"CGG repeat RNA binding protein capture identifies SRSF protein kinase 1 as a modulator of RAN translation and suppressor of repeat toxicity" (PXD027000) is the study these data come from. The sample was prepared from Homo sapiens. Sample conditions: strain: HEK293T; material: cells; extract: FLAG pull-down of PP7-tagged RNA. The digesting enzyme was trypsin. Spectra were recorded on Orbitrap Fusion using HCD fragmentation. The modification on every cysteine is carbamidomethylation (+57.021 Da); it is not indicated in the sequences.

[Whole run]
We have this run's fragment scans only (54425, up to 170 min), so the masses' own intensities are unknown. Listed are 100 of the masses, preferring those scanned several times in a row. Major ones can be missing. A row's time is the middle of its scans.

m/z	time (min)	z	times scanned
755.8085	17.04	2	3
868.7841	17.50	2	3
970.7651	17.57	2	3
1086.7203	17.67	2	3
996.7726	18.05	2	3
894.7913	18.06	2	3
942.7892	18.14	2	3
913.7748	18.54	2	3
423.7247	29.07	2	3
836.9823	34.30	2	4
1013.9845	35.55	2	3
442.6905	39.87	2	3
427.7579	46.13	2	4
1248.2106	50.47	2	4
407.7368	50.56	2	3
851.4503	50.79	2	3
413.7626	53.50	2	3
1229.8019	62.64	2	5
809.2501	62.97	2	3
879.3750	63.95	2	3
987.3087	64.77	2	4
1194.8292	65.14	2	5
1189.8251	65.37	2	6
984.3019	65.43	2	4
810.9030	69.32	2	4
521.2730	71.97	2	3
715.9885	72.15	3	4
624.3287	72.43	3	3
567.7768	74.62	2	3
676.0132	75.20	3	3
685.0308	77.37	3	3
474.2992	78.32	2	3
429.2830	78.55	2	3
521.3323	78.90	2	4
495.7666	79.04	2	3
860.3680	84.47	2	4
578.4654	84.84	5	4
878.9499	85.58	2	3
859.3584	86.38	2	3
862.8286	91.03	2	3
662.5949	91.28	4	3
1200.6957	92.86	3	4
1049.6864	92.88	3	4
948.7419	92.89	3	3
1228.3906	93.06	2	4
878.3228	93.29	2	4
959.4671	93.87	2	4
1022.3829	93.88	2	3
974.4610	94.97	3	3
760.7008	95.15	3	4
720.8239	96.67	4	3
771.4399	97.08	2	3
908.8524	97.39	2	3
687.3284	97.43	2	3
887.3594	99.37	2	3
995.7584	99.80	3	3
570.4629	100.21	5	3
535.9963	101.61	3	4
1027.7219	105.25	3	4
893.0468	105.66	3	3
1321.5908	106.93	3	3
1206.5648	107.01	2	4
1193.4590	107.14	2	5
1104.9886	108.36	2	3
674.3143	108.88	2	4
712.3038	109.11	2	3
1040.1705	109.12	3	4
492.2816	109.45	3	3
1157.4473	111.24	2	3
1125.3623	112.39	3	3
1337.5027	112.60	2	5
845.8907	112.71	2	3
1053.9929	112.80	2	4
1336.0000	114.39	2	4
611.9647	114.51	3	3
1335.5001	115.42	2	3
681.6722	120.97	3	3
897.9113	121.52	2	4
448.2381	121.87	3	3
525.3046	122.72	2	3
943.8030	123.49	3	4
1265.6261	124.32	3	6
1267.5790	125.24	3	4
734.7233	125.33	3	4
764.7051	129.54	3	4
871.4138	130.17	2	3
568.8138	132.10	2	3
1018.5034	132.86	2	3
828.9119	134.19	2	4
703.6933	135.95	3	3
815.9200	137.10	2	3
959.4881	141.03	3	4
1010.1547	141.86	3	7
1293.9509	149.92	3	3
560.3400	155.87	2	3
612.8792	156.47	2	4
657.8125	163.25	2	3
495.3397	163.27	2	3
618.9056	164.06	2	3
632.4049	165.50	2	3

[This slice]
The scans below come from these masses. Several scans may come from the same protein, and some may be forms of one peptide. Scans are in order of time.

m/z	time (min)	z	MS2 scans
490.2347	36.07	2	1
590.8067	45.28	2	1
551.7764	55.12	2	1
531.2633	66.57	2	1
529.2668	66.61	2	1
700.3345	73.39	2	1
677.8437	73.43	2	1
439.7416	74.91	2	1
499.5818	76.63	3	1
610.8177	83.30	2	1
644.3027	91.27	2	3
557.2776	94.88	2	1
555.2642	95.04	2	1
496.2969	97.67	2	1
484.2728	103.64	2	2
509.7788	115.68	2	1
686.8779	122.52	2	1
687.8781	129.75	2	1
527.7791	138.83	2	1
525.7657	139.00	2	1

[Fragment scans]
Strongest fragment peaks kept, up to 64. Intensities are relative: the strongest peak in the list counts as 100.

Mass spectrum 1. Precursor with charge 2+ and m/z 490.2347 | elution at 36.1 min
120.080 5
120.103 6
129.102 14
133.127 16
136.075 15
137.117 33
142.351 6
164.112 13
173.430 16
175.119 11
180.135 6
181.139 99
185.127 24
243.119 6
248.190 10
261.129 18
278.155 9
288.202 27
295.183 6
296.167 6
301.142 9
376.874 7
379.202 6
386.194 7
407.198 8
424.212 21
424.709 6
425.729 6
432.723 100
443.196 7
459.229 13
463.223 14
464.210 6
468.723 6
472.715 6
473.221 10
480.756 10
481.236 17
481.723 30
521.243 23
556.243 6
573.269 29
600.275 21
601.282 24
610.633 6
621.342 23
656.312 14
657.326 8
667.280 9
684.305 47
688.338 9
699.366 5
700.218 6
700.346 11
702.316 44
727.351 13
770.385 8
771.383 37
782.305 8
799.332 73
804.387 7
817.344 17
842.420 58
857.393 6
Candidates, best first:
1. DR[+6.0201]ENYDR[+6.0201]	high, 99%
Protein: Probable ATP-dependent RNA helicase DDX5 (DDX5, P17844)
Assigned peaks: immonium Y = 136.075, y(1)-NH3 = 164.112, y(1) = 181.139, b(2) = 278.155, y(2) = 296.167, a(3) = 379.202, b(3) = 407.198, y(6)-NH3^2 = 424.212, y(6)^2 = 432.723, y(3) = 459.229, precursor-H2O^2 = 481.236, precursor-NH3^2 = 481.723, b(4) = 521.243, y(4)-NH3 = 556.243, y(4) = 573.269, a(5) = 656.312, b(5)-NH3 = 667.280, b(5) = 684.305, y(5) = 702.316, b(6)-NH3 = 782.305, b(6) = 799.332

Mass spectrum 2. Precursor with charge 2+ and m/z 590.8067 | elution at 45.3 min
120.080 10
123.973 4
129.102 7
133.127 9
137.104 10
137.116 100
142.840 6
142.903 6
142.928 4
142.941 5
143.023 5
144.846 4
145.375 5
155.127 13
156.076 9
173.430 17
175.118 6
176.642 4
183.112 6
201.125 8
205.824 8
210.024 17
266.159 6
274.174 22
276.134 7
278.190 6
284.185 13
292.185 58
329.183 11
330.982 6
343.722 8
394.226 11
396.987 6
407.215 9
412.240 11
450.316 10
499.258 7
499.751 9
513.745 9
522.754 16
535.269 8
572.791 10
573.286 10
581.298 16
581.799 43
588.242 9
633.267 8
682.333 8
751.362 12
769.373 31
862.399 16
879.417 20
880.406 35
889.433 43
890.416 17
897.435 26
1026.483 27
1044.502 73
Candidates, best first:
1. K[+8.0142]FQSFQDHK[+8.0142]	high, 99%
Protein: Protein FRG1 (FRG1, Q14331)
Assigned peaks: immonium F = 120.080, y(1)-H2O = 137.116, y(1) = 155.127, y(2)-H2O = 274.174, internal FQ = 276.134, b(2) = 284.185, y(2) = 292.185, b(3)-H2O = 394.226, y(3) = 407.215, b(3) = 412.240, b(8)^2 = 513.745, y(8)^2 = 522.754, y(4) = 535.269, precursor-H2O^2 = 581.799, y(5) = 682.333, y(6)-H2O = 751.362, y(6) = 769.373, y(7)-H2O = 879.417, y(7)-NH3 = 880.406, b(7) = 889.433, y(7) = 897.435, b(8) = 1026.483, y(8) = 1044.502

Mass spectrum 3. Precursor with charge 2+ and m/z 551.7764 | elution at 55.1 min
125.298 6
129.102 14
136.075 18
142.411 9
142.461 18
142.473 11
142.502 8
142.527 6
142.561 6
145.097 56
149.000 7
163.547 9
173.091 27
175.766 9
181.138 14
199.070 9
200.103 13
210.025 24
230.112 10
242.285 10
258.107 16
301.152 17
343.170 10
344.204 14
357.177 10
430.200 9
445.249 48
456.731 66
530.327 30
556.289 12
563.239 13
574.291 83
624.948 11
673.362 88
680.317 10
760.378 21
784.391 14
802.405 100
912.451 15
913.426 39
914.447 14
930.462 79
Candidates, best first:
1. TAQEVETYR[+6.0201]	high, 99%
Protein: Probable ATP-dependent RNA helicase DDX5 (DDX5, P17844)
Assigned peaks: immonium Y = 136.075, a(2) = 145.097, b(2) = 173.091, y(1) = 181.138, internal AQ = 200.103, internal QE-CO = 230.112, internal QE = 258.107, b(3) = 301.152, y(2) = 344.204, internal QEV = 357.177, b(4) = 430.200, y(3) = 445.249, y(7)-H2O^2 = 456.731, y(4)-H2O = 556.289, y(4) = 574.291, y(5) = 673.362, y(6)-H2O = 784.391, y(6) = 802.405, y(7)-H2O = 912.451, y(7)-NH3 = 913.426, y(7) = 930.462

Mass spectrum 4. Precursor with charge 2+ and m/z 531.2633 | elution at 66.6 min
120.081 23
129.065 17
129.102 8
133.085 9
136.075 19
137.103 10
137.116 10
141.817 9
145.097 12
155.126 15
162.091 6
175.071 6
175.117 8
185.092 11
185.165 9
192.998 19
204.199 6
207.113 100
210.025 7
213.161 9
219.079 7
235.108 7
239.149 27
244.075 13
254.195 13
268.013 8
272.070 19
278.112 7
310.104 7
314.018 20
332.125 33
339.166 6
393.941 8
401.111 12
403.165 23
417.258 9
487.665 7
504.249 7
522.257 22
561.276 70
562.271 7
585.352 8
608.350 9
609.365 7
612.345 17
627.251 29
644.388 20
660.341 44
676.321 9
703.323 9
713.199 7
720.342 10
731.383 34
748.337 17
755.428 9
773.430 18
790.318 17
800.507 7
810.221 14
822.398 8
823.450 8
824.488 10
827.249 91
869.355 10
Candidates, best first:
1. QCEINYVK[+8.0142]	high, 99%
Protein: Protein FRG1 (FRG1, Q14331)
Assigned peaks: immonium Y = 136.075, y(1)-H2O = 137.116, y(1) = 155.126, y(2) = 254.195, b(2)-NH3 = 272.070, b(3)-NH3 = 401.111, y(3) = 417.258, precursor-H2O^2 = 522.257, b(5)-H2O = 627.251, y(5) = 644.388, y(6)-H2O = 755.428, y(6) = 773.430, b(6)-H2O = 790.318

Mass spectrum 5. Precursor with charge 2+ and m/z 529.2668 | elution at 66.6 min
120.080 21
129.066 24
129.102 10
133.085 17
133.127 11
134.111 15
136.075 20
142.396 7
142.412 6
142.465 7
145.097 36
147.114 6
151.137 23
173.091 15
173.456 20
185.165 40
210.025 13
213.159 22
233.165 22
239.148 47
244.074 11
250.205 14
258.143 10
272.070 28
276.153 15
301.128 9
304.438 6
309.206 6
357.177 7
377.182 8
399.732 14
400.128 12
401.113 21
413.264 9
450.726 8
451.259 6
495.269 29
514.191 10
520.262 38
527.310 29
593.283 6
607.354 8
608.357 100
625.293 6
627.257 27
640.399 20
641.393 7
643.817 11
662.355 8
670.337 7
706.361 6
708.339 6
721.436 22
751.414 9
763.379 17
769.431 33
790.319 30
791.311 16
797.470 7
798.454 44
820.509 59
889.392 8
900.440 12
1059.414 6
Against scan 4, the neutral mass is about 3.99 Da lighter. Moved by the same mass: that scan's y(1) to 151.137, y(2) to 250.205, y(3) to 413.264, y(5) to 640.399, y(6) to 769.431.
Candidates, best first:
1. QCEINYVK[+4.0251]	high, 99%
Protein: Protein FRG1 (FRG1, Q14331)
Assigned peaks: y(1)-H2O = 133.127, y(1)-NH3 = 134.111, immonium Y = 136.075, y(1) = 151.137, y(2) = 250.205, b(2)-NH3 = 272.070, internal EIN = 357.177, internal NYV = 377.182, b(3)-H2O = 400.128, b(3)-NH3 = 401.113, y(3) = 413.264, b(4)-NH3 = 514.191, precursor-H2O^2 = 520.262, y(4) = 527.310, b(5)-H2O = 627.257, y(5) = 640.399, y(6)-H2O = 751.414, y(6) = 769.431, b(6)-H2O = 790.319, b(6)-NH3 = 791.311, b(7)-H2O = 889.392

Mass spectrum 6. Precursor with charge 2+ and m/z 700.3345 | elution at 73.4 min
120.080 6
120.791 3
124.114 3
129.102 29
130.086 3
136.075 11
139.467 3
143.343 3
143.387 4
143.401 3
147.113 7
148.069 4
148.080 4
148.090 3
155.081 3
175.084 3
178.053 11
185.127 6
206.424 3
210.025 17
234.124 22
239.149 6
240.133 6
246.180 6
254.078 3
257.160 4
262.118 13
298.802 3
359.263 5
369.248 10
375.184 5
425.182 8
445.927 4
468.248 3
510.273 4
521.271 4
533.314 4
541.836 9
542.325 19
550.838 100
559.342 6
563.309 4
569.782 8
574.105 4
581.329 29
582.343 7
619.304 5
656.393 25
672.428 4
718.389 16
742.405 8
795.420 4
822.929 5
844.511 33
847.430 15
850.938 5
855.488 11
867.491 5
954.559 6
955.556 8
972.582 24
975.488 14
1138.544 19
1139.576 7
Candidates, best first:
1. NFYQEHPDLAR[+10.0083]	high, 99%
Protein: Probable ATP-dependent RNA helicase DDX5 (DDX5, P17844)
Assigned peaks: immonium F = 120.080, immonium Y = 136.075, y(1) = 185.127, a(2) = 234.124, b(2) = 262.118, y(3) = 369.248, b(3) = 425.182, y(9)^2 = 569.782, y(5) = 581.329, y(6) = 718.389, y(7) = 847.430, y(8) = 975.488, y(9) = 1138.544

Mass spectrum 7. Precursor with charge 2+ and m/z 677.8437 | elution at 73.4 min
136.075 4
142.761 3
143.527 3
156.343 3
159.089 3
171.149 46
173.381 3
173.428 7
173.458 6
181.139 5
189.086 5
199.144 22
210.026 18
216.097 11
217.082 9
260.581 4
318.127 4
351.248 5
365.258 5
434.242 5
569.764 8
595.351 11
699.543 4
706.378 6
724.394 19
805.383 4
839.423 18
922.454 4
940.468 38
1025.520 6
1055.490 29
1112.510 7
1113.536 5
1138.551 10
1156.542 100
Candidates, best first:
1. VVTDTDETELAR[+6.0201]	high, 99%
Protein: Eukaryotic translation initiation factor 2 subunit 1 (EIF2S1, P05198)
Assigned peaks: a(2) = 171.149, y(1) = 181.139, internal TD-CO = 189.086, b(2) = 199.144, internal TD = 217.082, y(3) = 365.258, y(10)-H2O^2 = 569.764, y(5) = 595.351, y(6)-H2O = 706.378, y(6) = 724.394, y(7) = 839.423, y(8)-H2O = 922.454, y(8) = 940.468, y(9) = 1055.490, y(10) = 1156.542

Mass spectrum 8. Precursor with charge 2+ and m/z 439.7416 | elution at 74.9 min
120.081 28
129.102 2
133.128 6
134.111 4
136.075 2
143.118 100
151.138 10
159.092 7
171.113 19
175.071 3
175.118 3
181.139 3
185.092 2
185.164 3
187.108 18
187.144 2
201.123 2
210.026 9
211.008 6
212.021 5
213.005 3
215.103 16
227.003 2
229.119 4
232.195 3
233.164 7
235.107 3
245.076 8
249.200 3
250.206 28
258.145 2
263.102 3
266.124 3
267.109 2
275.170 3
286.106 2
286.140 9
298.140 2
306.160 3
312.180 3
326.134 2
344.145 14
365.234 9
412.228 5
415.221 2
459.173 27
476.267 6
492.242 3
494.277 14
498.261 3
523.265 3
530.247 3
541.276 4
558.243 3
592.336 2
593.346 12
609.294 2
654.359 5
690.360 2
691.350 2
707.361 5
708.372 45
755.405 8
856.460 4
Candidates, best first:
1. GLDVEDVK[+4.0251]	high, 99%
Protein: Probable ATP-dependent RNA helicase DDX5 (DDX5, P17844) (or a close relative)
Assigned peaks: y(1)-H2O = 133.128, y(1)-NH3 = 134.111, a(2) = 143.118, y(1) = 151.138, b(2) = 171.113, internal DV-CO = 187.108, internal LD-CO = 201.123, internal DV = 215.103, internal LD = 229.119, y(2)-H2O = 232.195, internal ED = 245.076, y(2) = 250.206, a(3) = 258.145, b(3) = 286.140, internal DVE-H2O = 326.134, internal DVE = 344.145, y(3) = 365.234, internal DVED = 459.173, y(4)-H2O = 476.267, y(4) = 494.277, y(5) = 593.346, y(6)-H2O = 690.360, y(6)-NH3 = 691.350, y(6) = 708.372

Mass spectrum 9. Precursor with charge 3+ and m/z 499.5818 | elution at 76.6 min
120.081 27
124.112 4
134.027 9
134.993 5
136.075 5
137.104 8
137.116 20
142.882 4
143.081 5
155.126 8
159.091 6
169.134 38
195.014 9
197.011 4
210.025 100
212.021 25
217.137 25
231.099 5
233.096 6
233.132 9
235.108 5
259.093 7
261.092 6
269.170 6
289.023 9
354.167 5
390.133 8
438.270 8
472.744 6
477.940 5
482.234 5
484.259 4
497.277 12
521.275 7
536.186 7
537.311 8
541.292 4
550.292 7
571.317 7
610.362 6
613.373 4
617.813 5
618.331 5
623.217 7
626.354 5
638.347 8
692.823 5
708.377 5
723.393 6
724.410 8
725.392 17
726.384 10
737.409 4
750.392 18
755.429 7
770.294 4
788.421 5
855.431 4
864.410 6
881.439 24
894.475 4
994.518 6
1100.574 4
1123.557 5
Candidates, best first:
1. LMEEIMSEK[+8.0142]ENK[+8.0142]	fairly high, 85%
2. another sequence or form	very low, 15%
Protein: Probable ATP-dependent RNA helicase DDX5 (DDX5, P17844)
Assigned peaks: y(1)-H2O = 137.116, y(1) = 155.126, a(2) = 217.137, y(2) = 269.170, y(6) = 750.392, y(7)-NH3 = 864.410, y(7) = 881.439, y(8) = 994.518, y(9) = 1123.557

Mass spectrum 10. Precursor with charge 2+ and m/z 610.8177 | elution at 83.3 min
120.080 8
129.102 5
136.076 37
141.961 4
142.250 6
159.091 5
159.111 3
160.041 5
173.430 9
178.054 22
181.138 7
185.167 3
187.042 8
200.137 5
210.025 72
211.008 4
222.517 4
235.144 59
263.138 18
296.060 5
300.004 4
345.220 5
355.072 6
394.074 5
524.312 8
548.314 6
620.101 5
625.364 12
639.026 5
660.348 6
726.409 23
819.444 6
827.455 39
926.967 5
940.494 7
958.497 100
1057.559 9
Candidates, best first:
1. YVMTTTTLER[+6.0201]	high, 99%
Protein: Eukaryotic translation initiation factor 2 subunit 1 (EIF2S1, P05198)
Assigned peaks: immonium Y = 136.076, y(1) = 181.138, a(2) = 235.144, b(2) = 263.138, y(4) = 524.312, y(5) = 625.364, y(6) = 726.409, y(7) = 827.455, y(8)-H2O = 940.494, y(8) = 958.497, y(9) = 1057.559

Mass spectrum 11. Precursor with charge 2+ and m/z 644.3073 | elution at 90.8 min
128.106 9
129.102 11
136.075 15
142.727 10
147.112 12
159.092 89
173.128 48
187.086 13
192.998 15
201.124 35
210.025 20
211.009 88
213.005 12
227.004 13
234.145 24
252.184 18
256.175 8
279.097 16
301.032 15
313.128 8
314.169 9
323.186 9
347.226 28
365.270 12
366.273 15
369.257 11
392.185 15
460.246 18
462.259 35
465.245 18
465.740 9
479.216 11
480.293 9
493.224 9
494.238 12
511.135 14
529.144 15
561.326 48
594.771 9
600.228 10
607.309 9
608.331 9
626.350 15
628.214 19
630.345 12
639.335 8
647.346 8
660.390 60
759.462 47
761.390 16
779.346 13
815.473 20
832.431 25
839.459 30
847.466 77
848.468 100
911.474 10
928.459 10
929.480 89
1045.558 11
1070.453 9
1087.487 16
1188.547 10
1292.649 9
Candidates, best first:
1. DGWPAMGIHGDK[+4.0251]	high, 99%
Protein: Probable ATP-dependent RNA helicase DDX5 (DDX5, P17844)
Assigned peaks: immonium W = 159.092, y(3) = 323.186, y(4) = 460.246, y(9)^2 = 465.245, y(6) = 630.345, y(7) = 761.390, y(8) = 832.431, y(9)-H2O = 911.474, y(9) = 929.480

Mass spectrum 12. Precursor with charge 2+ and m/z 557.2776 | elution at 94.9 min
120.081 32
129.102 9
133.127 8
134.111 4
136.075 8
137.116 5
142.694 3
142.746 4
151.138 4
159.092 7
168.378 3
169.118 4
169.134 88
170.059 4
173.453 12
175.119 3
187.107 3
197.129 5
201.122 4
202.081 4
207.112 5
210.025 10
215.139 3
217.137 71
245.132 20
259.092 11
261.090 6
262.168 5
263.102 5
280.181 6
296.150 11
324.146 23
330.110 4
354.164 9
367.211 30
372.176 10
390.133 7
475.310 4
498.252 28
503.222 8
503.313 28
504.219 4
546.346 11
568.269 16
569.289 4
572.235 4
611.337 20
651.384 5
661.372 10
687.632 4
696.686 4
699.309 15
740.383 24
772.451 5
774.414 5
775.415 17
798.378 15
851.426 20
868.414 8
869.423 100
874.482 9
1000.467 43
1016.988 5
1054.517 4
Against scan 9, this peptide measures about 383.18 Da lighter. Moved by the same mass: that scan's y(6) to 367.211 (y(3) here), y(7) to 498.252 (y(4) here), y(8) to 611.337 (y(5) here), y(9) to 740.383 (y(6) here).
Candidates, best first:
1. LMEEIMSEK[+4.0251]	high, 99%
Protein: Probable ATP-dependent RNA helicase DDX5 (DDX5, P17844)
Assigned peaks: y(1)-H2O = 133.127, y(1)-NH3 = 134.111, y(1) = 151.138, a(2) = 217.137, b(2) = 245.132, internal EE = 259.092, internal ME = 261.090, y(2)-H2O = 262.168, y(2) = 280.181, internal EEI-H2O = 354.164, y(3) = 367.211, internal EEI = 372.176, internal MEE = 390.133, y(4) = 498.252, b(4) = 503.222, y(5) = 611.337, y(6) = 740.383, y(7) = 869.423, y(8) = 1000.467

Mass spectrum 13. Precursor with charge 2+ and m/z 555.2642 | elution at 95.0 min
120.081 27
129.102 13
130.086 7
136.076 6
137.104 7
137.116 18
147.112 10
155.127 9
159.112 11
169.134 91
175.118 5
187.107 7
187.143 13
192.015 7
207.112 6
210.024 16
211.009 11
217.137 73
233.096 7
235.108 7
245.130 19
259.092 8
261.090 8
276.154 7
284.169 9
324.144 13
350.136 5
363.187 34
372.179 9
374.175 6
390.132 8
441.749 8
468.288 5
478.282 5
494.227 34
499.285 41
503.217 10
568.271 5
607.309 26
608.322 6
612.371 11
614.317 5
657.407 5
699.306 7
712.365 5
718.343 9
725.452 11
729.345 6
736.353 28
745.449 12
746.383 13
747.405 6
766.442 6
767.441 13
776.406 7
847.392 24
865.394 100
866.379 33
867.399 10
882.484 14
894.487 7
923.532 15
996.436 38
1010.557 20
Against scan 12, this peptide measures about 4.03 Da lighter. The peaks in common include that scan's b(2) and b(4). Shifted by that mass: scan 12's y(1) to 147.112, y(2) to 276.154, y(3) to 363.187, y(4) to 494.227, y(5) to 607.309.
Candidates, best first:
1. LMEEIMSEK	high, 99%
Protein: Probable ATP-dependent RNA helicase DDX5 (DDX5, P17844)
Assigned peaks: y(1)-H2O = 129.102, y(1)-NH3 = 130.086, y(1) = 147.112, a(2) = 217.137, internal ME-CO = 233.096, b(2) = 245.130, internal EE = 259.092, internal ME = 261.090, y(2) = 276.154, y(3) = 363.187, b(3) = 374.175, internal MEE = 390.132, y(4) = 494.227, b(4) = 503.217, y(5) = 607.309, y(6)-H2O = 718.343, y(6) = 736.353, y(7)-H2O = 847.392, y(7) = 865.394, y(8) = 996.436

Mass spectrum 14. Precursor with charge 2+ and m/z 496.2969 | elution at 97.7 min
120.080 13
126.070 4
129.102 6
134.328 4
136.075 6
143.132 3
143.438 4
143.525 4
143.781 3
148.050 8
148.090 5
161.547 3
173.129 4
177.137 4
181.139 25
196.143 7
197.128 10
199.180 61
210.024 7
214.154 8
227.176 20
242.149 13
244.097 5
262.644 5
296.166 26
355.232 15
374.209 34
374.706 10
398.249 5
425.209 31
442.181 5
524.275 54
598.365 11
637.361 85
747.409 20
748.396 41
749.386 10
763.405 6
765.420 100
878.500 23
Candidates, best first:
1. LLQLVEDR[+6.0201]	high, 99%
Protein: Probable ATP-dependent RNA helicase DDX5 (DDX5, P17844)
Assigned peaks: y(1) = 181.139, a(2) = 199.180, internal LQ-CO = 214.154, b(2) = 227.176, internal LQ = 242.149, y(4)^2 = 262.644, y(2) = 296.166, b(3) = 355.232, y(6)-H2O^2 = 374.209, y(3) = 425.209, y(4) = 524.275, y(5) = 637.361, y(6)-H2O = 747.409, y(6)-NH3 = 748.396, y(6) = 765.420, y(7) = 878.500

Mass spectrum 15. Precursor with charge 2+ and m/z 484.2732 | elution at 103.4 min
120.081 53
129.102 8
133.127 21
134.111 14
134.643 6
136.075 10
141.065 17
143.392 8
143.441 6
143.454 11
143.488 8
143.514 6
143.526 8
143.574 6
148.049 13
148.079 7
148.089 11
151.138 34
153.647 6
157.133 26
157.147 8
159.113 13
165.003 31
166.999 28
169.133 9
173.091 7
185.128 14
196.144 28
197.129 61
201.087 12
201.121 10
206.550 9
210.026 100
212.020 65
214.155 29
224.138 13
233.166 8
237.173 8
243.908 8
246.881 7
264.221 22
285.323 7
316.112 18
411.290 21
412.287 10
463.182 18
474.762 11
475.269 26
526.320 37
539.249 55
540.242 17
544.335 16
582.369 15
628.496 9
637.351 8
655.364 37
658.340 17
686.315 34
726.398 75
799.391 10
Candidates, best first:
1. QLAEDFLK[+4.0251]	high, 99%
Protein: Probable ATP-dependent RNA helicase DDX5 (DDX5, P17844)
Assigned peaks: immonium F = 120.081, y(1)-H2O = 133.127, y(1)-NH3 = 134.111, y(1) = 151.138, a(2) = 214.155, b(2)-H2O = 224.138, y(2) = 264.221, internal AED = 316.112, y(3) = 411.290, internal AEDF = 463.182, precursor-H2O^2 = 475.269, y(4) = 526.320, b(5)-H2O = 539.249, y(5)-H2O = 637.351, y(5) = 655.364, b(6)-H2O = 686.315, y(6) = 726.398, b(7)-H2O = 799.391

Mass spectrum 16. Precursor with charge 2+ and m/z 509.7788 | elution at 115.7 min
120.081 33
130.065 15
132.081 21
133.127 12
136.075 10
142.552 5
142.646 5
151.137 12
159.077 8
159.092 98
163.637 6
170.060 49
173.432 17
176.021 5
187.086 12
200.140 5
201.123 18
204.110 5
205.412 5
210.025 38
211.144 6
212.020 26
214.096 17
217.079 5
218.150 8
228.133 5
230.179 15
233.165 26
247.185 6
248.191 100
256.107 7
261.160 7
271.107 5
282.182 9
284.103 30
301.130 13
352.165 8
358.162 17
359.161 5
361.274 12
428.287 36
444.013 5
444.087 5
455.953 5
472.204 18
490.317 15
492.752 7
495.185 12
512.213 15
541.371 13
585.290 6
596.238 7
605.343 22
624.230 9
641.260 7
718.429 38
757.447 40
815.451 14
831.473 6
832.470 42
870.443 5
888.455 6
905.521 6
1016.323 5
Candidates, best first:
1. WNLDELPK[+4.0251]	high, 99%
Protein: Probable ATP-dependent RNA helicase DDX5 (DDX5, P17844)
Assigned peaks: y(1)-H2O = 133.127, y(1) = 151.137, immonium W = 159.092, y(2)-H2O = 230.179, y(2) = 248.191, b(2)-NH3 = 284.103, b(2) = 301.130, internal LDE = 358.162, y(3) = 361.274, internal NLDE = 472.204, y(4) = 490.317, b(4)-NH3 = 512.213, y(5) = 605.343, b(5)-NH3 = 641.260, y(6) = 718.429, y(7)-NH3 = 815.451, y(7) = 832.470

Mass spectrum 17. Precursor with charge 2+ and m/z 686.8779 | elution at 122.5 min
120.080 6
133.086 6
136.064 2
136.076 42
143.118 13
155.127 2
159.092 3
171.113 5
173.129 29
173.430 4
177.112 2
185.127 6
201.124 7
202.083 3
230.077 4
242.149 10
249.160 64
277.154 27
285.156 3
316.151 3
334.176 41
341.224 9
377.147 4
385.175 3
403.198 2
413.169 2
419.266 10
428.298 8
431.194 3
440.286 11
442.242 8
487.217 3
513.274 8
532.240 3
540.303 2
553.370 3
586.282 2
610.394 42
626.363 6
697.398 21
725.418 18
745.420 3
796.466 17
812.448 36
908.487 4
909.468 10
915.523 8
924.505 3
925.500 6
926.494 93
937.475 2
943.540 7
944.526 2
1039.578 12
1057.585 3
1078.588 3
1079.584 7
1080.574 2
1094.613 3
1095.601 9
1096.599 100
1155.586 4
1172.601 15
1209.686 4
Candidates, best first:
1. YLGINSDGLVVGR[+10.0083]	high, 99%
Protein: Protein FRG1 (FRG1, Q14331)
Assigned peaks: immonium Y = 136.076, internal LG-CO = 143.118, internal LG = 171.113, y(1) = 185.127, internal NS = 202.083, y(2) = 242.149, a(2) = 249.160, b(2) = 277.154, internal GIN = 285.156, b(3) = 334.176, y(4) = 440.286, y(5) = 553.370, y(6) = 610.394, y(7) = 725.418, y(8) = 812.448, y(9)-H2O = 908.487, y(9)-NH3 = 909.468, y(9) = 926.494, y(10) = 1039.578, y(11)-H2O = 1078.588, y(11) = 1096.599, y(12) = 1209.686

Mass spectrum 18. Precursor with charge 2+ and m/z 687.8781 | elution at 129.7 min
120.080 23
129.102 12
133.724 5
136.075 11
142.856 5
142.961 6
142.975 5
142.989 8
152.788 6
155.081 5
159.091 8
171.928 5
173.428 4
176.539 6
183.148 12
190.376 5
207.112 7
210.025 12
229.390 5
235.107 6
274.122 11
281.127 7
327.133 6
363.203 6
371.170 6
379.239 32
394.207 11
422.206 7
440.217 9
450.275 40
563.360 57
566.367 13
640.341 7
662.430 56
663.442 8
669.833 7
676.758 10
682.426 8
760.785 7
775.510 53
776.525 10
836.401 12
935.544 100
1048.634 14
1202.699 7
Candidates, best first:
1. GDGPICLVLAPTR[+6.0201]	high, 99%
Protein: Probable ATP-dependent RNA helicase DDX5 (DDX5, P17844) (or a close relative)
Assigned peaks: internal GP = 155.081, internal IC = 274.122, b(4) = 327.133, y(3) = 379.239, b(5)-H2O = 422.206, b(5) = 440.217, y(4) = 450.275, y(5) = 563.360, y(6) = 662.430, y(7) = 775.510, y(8) = 935.544, y(9) = 1048.634, y(11) = 1202.699

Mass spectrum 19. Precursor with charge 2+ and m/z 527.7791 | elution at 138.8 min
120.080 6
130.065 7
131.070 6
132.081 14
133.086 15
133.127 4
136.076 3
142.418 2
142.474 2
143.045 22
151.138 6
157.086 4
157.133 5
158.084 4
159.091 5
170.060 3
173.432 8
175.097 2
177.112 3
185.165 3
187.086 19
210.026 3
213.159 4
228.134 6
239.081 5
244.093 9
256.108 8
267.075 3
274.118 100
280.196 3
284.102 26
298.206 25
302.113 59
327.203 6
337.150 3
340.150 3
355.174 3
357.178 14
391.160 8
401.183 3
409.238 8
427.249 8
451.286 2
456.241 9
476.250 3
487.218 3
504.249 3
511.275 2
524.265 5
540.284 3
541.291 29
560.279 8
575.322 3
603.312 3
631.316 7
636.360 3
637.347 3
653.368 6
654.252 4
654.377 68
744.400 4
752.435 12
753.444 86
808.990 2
Candidates, best first:
1. DWVLNEFK[+4.0251]	high, 99%
Protein: Probable ATP-dependent RNA helicase DDX5 (DDX5, P17844)
Assigned peaks: immonium F = 120.080, y(1)-H2O = 133.127, y(1) = 151.138, immonium W = 159.091, internal VL-CO = 185.165, internal VL = 213.159, internal LN = 228.134, internal NE = 244.093, a(2) = 274.118, y(2)-H2O = 280.196, b(2)-H2O = 284.102, y(2) = 298.206, b(2) = 302.113, internal VLN = 327.203, internal LNE = 357.178, internal NEF = 391.160, b(3) = 401.183, y(3)-H2O = 409.238, y(3) = 427.249, internal LNEF = 504.249, y(4)-NH3 = 524.265, y(4) = 541.291, y(5)-H2O = 636.360, y(5)-NH3 = 637.347, y(5) = 654.377, y(6) = 753.444

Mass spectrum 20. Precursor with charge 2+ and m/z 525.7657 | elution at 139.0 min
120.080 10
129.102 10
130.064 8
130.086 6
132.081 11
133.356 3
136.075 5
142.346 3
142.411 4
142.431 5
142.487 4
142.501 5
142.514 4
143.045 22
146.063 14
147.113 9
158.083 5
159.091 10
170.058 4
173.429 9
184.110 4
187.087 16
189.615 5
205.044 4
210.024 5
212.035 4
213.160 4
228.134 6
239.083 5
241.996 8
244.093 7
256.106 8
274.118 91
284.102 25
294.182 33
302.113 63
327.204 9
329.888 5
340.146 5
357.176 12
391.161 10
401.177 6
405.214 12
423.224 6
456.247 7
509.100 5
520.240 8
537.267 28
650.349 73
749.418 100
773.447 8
Relative to scan 19, this peptide measures about 4.03 Da lighter. Shared peaks include scan 19's b(2) and b(3). Shifted by that mass: scan 19's y(1) to 147.113, y(2) to 294.182, y(3) to 423.224, y(4) to 537.267, y(5) to 650.349.
Candidates, best first:
1. DWVLNEFK	high, 99%
Protein: Probable ATP-dependent RNA helicase DDX5 (DDX5, P17844)
Assigned peaks: immonium F = 120.080, y(1)-H2O = 129.102, y(1)-NH3 = 130.086, y(1) = 147.113, immonium W = 159.091, internal VL = 213.160, internal LN = 228.134, internal NE = 244.093, a(2) = 274.118, b(2)-H2O = 284.102, y(2) = 294.182, b(2) = 302.113, internal VLN = 327.204, internal LNE = 357.176, internal NEF = 391.161, b(3) = 401.177, y(3)-H2O = 405.214, y(3) = 423.224, internal VLNE = 456.247, y(4)-NH3 = 520.240, y(4) = 537.267, y(5) = 650.349, y(6) = 749.418

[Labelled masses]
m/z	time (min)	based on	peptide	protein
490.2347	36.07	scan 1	DR[+6.0201]ENYDR[+6.0201]	DDX5
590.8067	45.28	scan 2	K[+8.0142]FQSFQDHK[+8.0142]	FRG1
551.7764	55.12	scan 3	TAQEVETYR[+6.0201]	DDX5
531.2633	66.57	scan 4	QCEINYVK[+8.0142]	FRG1
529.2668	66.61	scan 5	QCEINYVK[+4.0251]	FRG1
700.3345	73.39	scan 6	NFYQEHPDLAR[+10.0083]	DDX5
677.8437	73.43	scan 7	VVTDTDETELAR[+6.0201]	EIF2S1
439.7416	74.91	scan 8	GLDVEDVK[+4.0251]	DDX5 (or a close relative)
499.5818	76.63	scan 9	LMEEIMSEK[+8.0142]ENK[+8.0142]	DDX5
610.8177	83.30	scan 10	YVMTTTTLER[+6.0201]	EIF2S1
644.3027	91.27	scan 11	DGWPAMGIHGDK[+4.0251]	DDX5
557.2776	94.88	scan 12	LMEEIMSEK[+4.0251]	DDX5
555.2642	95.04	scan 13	LMEEIMSEK	DDX5
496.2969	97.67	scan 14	LLQLVEDR[+6.0201]	DDX5
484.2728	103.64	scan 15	QLAEDFLK[+4.0251]	DDX5
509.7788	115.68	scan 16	WNLDELPK[+4.0251]	DDX5
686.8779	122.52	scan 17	YLGINSDGLVVGR[+10.0083]	FRG1
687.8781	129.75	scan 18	GDGPICLVLAPTR[+6.0201]	DDX5 (or a close relative)
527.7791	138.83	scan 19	DWVLNEFK[+4.0251]	DDX5
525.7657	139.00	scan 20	DWVLNEFK	DDX5

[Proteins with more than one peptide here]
- Scans 1, 3, 6, 8, 9, 11, 12, 13, 14, 15, 16, 18, 19 and 20: 12 peptides of Probable ATP-dependent RNA helicase DDX5 (DDX5, P17844). These scans cover residues 46-53, 57-67, 69-77, 165-177, 288-295, 332-343, 364-375, 381-388, 404-411, 471-478 and 510-516 of its 614 residues. 2 of the peptides could also come from a close relative.
- Scans 2, 4, 5 and 17: 3 peptides of Protein FRG1 (FRG1, Q14331). These scans cover residues 116-128 and 204-220 of its 258 residues.
- Scans 7 and 10: 2 peptides of Eukaryotic translation initiation factor 2 subunit 1 (EIF2S1, P05198). These scans cover residues 235-244 and 277-288 of its 315 residues.